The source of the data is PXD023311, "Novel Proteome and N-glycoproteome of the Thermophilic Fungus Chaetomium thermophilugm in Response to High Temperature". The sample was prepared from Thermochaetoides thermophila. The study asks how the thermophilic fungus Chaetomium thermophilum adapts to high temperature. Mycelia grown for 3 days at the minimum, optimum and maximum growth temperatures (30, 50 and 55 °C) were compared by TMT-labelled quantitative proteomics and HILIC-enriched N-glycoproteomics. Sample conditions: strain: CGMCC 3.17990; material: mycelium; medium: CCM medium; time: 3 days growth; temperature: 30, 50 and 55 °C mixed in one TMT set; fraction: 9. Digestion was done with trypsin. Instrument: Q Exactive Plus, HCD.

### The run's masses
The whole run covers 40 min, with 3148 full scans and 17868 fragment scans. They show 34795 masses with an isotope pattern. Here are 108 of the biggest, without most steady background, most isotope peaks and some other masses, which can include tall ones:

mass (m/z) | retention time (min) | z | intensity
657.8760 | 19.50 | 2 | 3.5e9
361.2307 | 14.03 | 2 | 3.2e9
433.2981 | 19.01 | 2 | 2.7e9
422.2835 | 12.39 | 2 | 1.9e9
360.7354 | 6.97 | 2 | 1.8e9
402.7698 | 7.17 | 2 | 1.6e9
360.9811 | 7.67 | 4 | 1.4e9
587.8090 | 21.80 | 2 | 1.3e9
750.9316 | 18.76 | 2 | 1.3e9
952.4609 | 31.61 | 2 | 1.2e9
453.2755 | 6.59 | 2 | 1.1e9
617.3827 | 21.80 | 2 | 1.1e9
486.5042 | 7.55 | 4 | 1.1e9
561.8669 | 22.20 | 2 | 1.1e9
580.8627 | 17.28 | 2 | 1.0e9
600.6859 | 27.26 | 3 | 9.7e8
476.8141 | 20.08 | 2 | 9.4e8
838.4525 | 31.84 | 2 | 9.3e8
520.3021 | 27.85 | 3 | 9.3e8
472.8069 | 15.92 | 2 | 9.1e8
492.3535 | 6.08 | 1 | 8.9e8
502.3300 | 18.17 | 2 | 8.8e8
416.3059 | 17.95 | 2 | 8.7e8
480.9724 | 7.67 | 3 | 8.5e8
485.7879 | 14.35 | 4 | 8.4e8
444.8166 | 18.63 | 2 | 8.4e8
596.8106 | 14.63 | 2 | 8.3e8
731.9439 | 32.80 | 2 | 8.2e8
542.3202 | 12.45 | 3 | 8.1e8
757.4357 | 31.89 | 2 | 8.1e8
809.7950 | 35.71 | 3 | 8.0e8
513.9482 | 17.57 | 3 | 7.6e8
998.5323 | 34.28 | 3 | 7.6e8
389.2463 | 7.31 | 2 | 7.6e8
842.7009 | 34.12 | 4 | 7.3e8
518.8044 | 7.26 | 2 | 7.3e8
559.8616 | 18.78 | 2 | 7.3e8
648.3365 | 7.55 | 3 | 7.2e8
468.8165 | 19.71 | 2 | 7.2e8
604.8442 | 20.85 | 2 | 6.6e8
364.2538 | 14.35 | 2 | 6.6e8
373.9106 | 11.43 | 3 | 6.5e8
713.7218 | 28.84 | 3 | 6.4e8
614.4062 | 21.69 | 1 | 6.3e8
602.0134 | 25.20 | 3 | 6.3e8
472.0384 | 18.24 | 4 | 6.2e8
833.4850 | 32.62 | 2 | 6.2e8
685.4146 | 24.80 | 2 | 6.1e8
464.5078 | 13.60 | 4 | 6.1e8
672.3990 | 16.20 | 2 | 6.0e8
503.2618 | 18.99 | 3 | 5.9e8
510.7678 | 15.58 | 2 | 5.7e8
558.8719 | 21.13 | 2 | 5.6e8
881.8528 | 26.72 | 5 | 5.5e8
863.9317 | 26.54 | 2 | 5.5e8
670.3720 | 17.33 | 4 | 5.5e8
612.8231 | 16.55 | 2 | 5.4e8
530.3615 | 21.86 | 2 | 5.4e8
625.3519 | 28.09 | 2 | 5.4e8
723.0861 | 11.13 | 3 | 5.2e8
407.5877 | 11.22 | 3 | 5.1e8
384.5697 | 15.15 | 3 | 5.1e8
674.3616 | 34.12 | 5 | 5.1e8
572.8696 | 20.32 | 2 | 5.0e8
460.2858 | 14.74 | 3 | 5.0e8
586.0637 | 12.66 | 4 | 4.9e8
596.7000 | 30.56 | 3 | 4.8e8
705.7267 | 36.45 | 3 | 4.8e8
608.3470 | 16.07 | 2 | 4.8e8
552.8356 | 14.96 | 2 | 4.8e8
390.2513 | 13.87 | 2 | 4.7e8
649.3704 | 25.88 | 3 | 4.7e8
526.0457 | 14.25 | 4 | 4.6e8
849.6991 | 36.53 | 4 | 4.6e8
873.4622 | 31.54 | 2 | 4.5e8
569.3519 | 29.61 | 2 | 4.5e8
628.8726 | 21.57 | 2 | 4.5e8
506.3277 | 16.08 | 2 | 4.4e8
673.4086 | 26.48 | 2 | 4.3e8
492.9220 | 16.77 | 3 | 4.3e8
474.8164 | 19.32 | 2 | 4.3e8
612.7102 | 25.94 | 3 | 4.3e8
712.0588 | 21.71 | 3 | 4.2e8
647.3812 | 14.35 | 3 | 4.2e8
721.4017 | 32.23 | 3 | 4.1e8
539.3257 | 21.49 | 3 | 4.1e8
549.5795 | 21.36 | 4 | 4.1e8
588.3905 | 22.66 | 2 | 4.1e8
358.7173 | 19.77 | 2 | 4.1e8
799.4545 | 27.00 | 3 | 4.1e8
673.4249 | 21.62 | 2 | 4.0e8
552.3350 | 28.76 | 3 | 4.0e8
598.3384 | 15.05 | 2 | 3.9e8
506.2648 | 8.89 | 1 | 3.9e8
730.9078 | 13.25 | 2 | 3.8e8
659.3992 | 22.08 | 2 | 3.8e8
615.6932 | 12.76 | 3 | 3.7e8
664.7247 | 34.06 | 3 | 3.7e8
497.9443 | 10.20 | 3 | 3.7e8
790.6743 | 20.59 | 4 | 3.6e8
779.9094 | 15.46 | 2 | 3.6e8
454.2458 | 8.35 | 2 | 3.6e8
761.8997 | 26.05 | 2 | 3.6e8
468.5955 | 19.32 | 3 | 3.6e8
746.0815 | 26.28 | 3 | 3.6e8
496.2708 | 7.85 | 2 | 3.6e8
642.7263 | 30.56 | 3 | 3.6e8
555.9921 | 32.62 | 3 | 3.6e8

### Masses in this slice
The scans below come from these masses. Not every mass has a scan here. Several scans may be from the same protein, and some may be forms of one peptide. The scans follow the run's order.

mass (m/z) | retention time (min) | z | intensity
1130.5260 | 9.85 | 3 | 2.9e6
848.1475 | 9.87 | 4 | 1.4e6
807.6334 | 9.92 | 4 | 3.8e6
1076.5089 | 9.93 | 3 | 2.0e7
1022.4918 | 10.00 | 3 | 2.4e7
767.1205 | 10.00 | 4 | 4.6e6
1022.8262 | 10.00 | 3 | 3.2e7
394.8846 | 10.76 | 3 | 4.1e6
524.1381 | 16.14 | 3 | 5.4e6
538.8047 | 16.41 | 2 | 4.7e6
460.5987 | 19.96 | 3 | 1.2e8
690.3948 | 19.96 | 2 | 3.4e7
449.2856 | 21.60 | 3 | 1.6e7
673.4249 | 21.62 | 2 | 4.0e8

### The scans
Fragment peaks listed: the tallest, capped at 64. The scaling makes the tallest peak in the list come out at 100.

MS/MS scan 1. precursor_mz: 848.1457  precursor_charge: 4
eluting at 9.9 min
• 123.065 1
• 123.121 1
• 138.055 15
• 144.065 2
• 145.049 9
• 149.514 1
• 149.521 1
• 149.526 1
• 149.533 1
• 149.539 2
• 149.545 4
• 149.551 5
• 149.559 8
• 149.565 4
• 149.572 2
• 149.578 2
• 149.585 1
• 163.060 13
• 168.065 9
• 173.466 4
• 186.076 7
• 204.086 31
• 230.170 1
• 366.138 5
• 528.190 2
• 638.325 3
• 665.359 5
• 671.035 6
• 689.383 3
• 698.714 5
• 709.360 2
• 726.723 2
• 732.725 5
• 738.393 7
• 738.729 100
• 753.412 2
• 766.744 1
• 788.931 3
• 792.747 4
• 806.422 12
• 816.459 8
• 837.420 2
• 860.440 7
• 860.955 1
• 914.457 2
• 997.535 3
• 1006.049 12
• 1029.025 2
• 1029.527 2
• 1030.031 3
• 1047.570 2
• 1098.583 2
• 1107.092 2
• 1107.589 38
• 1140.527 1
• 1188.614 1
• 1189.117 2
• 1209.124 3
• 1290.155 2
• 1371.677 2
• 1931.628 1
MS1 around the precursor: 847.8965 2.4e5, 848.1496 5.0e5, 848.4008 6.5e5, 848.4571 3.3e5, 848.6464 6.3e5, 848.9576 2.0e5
Fragment assignments: Y1^3 738.73 | Y1^2 1107.59 | oxonium HexNAc 204.09 | oxonium HexNAc fragment 138.06 | Y2^3 806.42 | Y0^2 1006.05 | oxonium HexNAc-2H2O 168.07 | Y3^3 860.44 | oxonium HexNAc-H2O 186.08 | Y0^3 671.04 | oxonium HexHexNAc 366.14 | Y2^2 1209.12 | y6 638.33 | y7 709.36 | Y3^2 1290.16 | Y4^3 914.46 | y8 837.42 | oxonium Hex2HexNAc 528.19 | oxonium HexNAc fragment 144.07 | y11 1140.53 | intact tag 230.17
Assignment: (tmt)-K(tmt)VAN(HexNAc2Hex6)SSEQAGSYVGR
Assignment confidence: probable, 90%

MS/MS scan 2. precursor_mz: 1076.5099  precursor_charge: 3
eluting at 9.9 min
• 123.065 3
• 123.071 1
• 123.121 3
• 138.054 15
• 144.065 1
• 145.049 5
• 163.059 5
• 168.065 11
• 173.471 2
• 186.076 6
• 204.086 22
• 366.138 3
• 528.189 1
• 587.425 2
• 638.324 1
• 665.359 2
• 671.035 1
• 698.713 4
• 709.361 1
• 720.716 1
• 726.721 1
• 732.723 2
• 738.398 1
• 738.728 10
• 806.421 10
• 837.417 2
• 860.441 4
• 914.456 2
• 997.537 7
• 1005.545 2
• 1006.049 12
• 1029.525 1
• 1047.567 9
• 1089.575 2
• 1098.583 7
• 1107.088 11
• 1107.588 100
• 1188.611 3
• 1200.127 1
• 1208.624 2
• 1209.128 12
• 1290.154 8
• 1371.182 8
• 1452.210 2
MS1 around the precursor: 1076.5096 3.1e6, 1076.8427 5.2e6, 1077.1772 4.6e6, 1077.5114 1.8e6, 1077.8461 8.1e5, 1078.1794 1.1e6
Fragment assignments: Y1^2 1107.59 | oxonium HexNAc 204.09 | oxonium HexNAc fragment 138.05 | Y0^2 1006.05 | Y2^2 1209.13 | oxonium HexNAc-2H2O 168.07 | Y1^3 738.73 | Y2^3 806.42 | Y3^2 1290.15 | Y4^2 1371.18 | oxonium HexNAc-H2O 186.08 | Y3^3 860.44 | oxonium HexHexNAc 366.14 | Y4^3 914.46 | Y5^2 1452.21 | b1 587.43 | y8 837.42 | y7 709.36 | oxonium Hex2HexNAc 528.19 | Y0^3 671.04 | oxonium HexNAc fragment 144.07 | y6 638.32
Assignment: (tmt)-K(tmt)VAN(HexNAc2Hex5)SSEQAGSYVGR
Assignment confidence: probable, 90%

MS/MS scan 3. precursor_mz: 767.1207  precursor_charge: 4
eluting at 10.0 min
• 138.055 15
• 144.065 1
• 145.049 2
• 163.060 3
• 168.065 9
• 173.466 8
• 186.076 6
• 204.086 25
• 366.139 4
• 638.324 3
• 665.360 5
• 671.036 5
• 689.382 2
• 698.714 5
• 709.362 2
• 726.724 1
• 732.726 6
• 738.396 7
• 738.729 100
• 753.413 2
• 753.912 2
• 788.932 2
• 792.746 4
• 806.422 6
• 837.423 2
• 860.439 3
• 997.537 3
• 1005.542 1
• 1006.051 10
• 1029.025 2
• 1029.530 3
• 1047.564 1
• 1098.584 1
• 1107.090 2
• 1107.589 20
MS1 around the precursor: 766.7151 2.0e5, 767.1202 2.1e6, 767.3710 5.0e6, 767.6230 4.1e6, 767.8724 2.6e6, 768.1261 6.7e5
Fragment assignments: Y1^3 738.73 | oxonium HexNAc 204.09 | Y1^2 1107.59 | oxonium HexNAc fragment 138.06 | Y0^2 1006.05 | oxonium HexNAc-2H2O 168.07 | Y2^3 806.42 | oxonium HexNAc-H2O 186.08 | Y0^3 671.04 | oxonium HexHexNAc 366.14 | Y3^3 860.44 | y6 638.32 | y7 709.36 | y8 837.42 | oxonium HexNAc fragment 144.07
Assignment: (tmt)-K(tmt)VAN(HexNAc2Hex4)SSEQAGSYVGR
Assignment confidence: probable, 90%

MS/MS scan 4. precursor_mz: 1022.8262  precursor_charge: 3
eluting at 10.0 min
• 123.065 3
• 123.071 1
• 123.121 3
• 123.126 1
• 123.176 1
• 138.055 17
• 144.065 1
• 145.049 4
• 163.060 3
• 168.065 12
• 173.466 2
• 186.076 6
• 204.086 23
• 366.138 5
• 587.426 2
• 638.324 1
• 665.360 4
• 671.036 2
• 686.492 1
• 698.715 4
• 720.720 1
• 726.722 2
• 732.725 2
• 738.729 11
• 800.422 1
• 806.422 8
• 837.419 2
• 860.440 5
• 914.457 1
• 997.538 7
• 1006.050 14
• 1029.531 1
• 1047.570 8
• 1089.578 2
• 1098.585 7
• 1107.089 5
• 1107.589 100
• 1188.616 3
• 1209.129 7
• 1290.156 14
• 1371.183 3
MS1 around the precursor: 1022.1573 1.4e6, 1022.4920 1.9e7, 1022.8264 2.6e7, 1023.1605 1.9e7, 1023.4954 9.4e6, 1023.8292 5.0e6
Fragment assignments: Y1^2 1107.59 | oxonium HexNAc 204.09 | oxonium HexNAc fragment 138.06 | Y3^2 1290.16 | Y0^2 1006.05 | oxonium HexNAc-2H2O 168.07 | Y1^3 738.73 | Y2^3 806.42 | Y2^2 1209.13 | oxonium HexNAc-H2O 186.08 | Y3^3 860.44 | oxonium HexHexNAc 366.14 | Y4^2 1371.18 | b1 587.43 | Y0^3 671.04 | y8 837.42 | y6 638.32 | Y4^3 914.46 | oxonium HexNAc fragment 144.07 | b2 686.49
Assignment: (tmt)-K(tmt)VAN(HexNAc2Hex4)SSEQAGSYVGR selected as M+1
Assignment confidence: probable, 90%

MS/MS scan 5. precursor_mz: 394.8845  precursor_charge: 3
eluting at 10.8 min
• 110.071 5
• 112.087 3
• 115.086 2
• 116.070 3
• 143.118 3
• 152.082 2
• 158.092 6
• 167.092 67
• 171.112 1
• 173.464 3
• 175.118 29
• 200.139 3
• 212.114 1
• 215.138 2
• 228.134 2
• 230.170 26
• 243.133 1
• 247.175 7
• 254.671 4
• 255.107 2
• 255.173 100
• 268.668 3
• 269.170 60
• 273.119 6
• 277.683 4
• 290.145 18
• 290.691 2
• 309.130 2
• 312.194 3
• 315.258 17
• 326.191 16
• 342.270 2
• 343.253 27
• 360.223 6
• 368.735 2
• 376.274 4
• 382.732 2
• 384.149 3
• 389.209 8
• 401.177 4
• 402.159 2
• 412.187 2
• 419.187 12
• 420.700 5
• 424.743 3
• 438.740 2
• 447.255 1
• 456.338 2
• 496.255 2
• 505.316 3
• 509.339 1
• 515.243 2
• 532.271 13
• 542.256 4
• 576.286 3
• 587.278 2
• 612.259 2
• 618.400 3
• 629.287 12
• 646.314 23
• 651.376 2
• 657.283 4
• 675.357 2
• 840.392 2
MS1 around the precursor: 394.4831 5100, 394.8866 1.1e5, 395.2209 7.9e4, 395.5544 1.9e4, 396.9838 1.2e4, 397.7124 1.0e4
Fragment assignments: b2^2 269.17 | y1 175.12 | b1 343.25 | intact tag 230.17 | y5 646.31 | y2 290.15 | a1 315.26 | b3^2 326.19 | y4 532.27 | y3 419.19 | y5-NH3 629.29 | precursor-NH3^3 389.21 | y1-NH3 158.09 | y2-NH3 273.12 | y6^2 420.70 | immonium H 110.07 | y3-H2O 401.18 | internal NL-CO 200.14 | immonium R-NH3 112.09 | b4^2 382.73 | y6-NH3^2 412.19 | y3-NH3 402.16 | b3 651.38 | internal H(cam)N 309.13 | internal NL 228.13 | internal LE-CO 215.14 | b6-NH3^2 496.26 | y6 840.39 | b5-NH3^2 438.74 | y4-NH3 515.24 | internal LE 243.13 | a2 509.34 | b5^2 447.26
Assignment: (tmt)-LH(cam)NLEDR
Assignment confidence: probable, 90%

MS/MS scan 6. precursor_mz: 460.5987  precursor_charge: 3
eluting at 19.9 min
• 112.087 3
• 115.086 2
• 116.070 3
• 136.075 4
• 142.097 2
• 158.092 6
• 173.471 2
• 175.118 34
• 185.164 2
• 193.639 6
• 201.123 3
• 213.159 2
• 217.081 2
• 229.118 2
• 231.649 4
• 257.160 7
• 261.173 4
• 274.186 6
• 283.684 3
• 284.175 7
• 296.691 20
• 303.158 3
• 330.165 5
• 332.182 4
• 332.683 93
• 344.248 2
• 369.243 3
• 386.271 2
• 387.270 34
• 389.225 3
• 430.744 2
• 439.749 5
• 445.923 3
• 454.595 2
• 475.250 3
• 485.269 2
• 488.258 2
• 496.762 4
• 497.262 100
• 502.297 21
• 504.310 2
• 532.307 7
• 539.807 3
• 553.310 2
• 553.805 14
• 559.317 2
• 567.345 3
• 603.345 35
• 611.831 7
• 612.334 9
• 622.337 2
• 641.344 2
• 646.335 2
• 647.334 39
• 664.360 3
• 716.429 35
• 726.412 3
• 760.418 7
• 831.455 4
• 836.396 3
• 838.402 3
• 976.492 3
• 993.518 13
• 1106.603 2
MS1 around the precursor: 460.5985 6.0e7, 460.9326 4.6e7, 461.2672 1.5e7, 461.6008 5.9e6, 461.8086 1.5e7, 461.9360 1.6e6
Fragment assignments: b6^2 497.26 | b3^2 332.68 | b3-NH3 647.33 | y6 716.43 | y5 603.35 | y1 175.12 | y3 387.27 | y4 502.30 | b7^2 553.81 | b6 993.52 | b2-NH3 532.31 | y2-NH3 257.16 | b4-NH3 760.42 | b1^2 193.64 | y2 274.19 | y1-NH3 158.09 | internal DIT 330.17 | b5^2 439.75 | immonium Y 136.08 | y7 831.46 | internal DI-CO 201.12 | b4^2 389.23 | immonium R-NH3 112.09 | b6-NH3 976.49 | b3 664.36 | b7 1106.60 | internal DI 229.12 | precursor-H2O^3 454.60 | internal TD 217.08 | b6-H2O^2 488.26 | b5-H2O^2 430.74 | internal IV 213.16 | internal IV-CO 185.16 | b1 386.27 | y4-NH3 485.27
Assignment: (tmt)-RYDITDIVR
Assignment confidence: secure, 99%

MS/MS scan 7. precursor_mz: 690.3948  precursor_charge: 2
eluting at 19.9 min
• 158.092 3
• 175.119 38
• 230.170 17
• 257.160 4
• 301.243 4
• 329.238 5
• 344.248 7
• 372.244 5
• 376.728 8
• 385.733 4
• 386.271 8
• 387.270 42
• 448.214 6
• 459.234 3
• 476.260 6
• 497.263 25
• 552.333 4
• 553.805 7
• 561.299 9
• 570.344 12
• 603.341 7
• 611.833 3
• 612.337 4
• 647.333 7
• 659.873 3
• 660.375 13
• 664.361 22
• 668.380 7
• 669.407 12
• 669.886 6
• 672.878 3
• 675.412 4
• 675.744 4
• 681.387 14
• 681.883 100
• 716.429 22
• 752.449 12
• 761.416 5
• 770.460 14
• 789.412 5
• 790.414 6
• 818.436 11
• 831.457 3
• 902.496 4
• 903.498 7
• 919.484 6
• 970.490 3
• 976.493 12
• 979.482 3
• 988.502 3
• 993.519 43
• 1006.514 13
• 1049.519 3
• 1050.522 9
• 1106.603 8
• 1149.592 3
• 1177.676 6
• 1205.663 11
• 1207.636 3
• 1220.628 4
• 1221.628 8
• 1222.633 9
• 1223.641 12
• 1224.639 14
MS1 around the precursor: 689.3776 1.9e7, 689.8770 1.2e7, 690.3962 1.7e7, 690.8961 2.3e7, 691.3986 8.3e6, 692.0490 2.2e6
Same neutral mass as scan 6, at another charge and at about the same time. Recurring here: that scan's b6^2, b7, b7^2, y1, y3, y5, y6 and y7.
Fragment assignments: precursor-NH3^2 681.88 | b6 993.52 | y3 387.27 | y1 175.12 | b6^2 497.26 | y6 716.43 | b3 664.36 | intact tag 230.17 | precursor-H2O^2 681.39 | b6-NH3 976.49 | b8 1205.66 | b7 1106.60 | b1 386.27 | b7^2 553.81 | y5 603.34 | b3-NH3 647.33 | a8 1177.68 | y2-NH3 257.16 | y7 831.46 | y1-NH3 158.09
Assignment: (tmt)-RYDITDIVR
Assignment confidence: secure, 99%
Looks chimeric with: (tmt)-VAC(cam)QTIPFGR (2+), giving y4 476.26 | b5 789.41 | b6 902.50 | y9 1049.52

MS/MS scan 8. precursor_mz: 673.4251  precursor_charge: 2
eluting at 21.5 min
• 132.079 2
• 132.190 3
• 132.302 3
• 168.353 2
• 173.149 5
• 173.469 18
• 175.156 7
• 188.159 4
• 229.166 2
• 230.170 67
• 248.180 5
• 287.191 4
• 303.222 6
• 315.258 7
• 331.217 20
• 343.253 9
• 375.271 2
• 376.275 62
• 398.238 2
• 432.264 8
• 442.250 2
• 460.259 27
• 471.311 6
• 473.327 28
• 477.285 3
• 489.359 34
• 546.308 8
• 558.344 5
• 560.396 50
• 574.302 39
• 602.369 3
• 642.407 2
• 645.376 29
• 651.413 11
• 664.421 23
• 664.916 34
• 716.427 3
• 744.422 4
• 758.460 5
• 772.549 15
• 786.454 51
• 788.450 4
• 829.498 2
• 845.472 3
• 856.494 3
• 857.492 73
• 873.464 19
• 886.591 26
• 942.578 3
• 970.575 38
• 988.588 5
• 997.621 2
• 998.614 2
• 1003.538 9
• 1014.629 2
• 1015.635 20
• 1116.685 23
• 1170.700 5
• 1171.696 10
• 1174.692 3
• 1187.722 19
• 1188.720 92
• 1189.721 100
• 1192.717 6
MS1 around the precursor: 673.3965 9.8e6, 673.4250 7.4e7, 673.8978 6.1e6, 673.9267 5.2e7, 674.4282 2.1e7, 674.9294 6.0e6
Fragment assignments: b6 857.49 | intact tag 230.17 | y1 376.28 | b5 786.45 | y3 560.40 | b3 574.30 | b7 970.58 | precursor-NH3^2 664.92 | y2 489.36 | b2 460.26 | y6 886.59 | precursor-H2O^2 664.42 | y7 1015.64 | b1 331.22 | y5 772.55 | a2 432.26 | a3 546.31 | a1 303.22 | a5 758.46 | a7 942.58 | a6 829.50 | y7-NH3 998.61 | b2-H2O 442.25 | y7-H2O 997.62 | internal NVLA 398.24
Assignment: (tmt)-TENVLAIK(tmt)
Assignment confidence: secure, 99%
Looks chimeric with: (tmt)-IQSWEPK(tmt) (2+), giving b2 471.31 | y2 473.33 | b3 558.34 | y3 602.37 | b4 744.42 | y4 788.45 | b5 873.46 | y6 1003.54

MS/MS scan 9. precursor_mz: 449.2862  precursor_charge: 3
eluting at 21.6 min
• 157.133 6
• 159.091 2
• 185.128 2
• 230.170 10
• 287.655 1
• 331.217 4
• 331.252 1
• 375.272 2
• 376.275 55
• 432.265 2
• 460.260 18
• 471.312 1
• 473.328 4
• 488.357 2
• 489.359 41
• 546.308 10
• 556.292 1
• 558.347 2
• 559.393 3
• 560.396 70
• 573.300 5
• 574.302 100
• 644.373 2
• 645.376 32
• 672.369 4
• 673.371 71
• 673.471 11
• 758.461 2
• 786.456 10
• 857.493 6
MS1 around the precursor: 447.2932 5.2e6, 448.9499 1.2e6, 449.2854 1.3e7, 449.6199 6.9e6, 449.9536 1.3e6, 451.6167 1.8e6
The same neutral mass as scan 8, at another charge and at about the same time. Recurring here: scan 8's b1, b2, b3, b5, b6, y1, y2 and y3.
Fragment assignments: b3 574.30 | b4 673.37 | y3 560.40 | y1 376.28 | y2 489.36 | a4 645.38 | b2 460.26 | b5 786.46 | a3 546.31 | intact tag 230.17 | internal LA-CO 157.13 | b6 857.49 | b1 331.22 | internal LA 185.13 | a2 432.27 | a5 758.46 | b3-H2O 556.29
Assignment: (tmt)-TENVLAIK(tmt)
Assignment confidence: secure, 99%

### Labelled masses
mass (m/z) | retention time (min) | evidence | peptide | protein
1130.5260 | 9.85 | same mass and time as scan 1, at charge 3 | (tmt)-K(tmt)VAN(HexNAc2Hex6)SSEQAGSYVGR | Hydrolase-like protein (G0SB94)
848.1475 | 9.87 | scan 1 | (tmt)-K(tmt)VAN(HexNAc2Hex6)SSEQAGSYVGR | Hydrolase-like protein (G0SB94)
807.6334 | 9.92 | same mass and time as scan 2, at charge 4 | (tmt)-K(tmt)VAN(HexNAc2Hex5)SSEQAGSYVGR | Hydrolase-like protein (G0SB94)
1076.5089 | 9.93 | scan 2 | (tmt)-K(tmt)VAN(HexNAc2Hex5)SSEQAGSYVGR | Hydrolase-like protein (G0SB94)
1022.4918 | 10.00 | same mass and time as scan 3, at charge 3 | (tmt)-K(tmt)VAN(HexNAc2Hex4)SSEQAGSYVGR | Hydrolase-like protein (G0SB94)
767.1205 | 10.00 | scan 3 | (tmt)-K(tmt)VAN(HexNAc2Hex4)SSEQAGSYVGR | Hydrolase-like protein (G0SB94)
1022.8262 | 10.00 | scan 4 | (tmt)-K(tmt)VAN(HexNAc2Hex4)SSEQAGSYVGR selected as M+1 | Hydrolase-like protein (G0SB94)
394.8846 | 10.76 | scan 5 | (tmt)-LH(cam)NLEDR | Hydrolase-like protein (G0SB94)
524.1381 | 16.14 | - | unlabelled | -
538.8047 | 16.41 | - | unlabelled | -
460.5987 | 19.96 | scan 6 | (tmt)-RYDITDIVR | Hydrolase-like protein (G0SB94)
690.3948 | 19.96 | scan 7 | (tmt)-RYDITDIVR | Hydrolase-like protein (G0SB94)
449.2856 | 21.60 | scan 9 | (tmt)-TENVLAIK(tmt) | Hydrolase-like protein (G0SB94)
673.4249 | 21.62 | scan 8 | (tmt)-TENVLAIK(tmt) | Hydrolase-like protein (G0SB94)

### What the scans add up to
- Scans 1, 2, 3, 4, 5, 6, 7, 8 and 9: 4 peptides of Hydrolase-like protein (CTHT_0049390, G0SB94, Chaetomium thermophilum). These scans cover residues 140-171 and 238-244 of its 897 residues.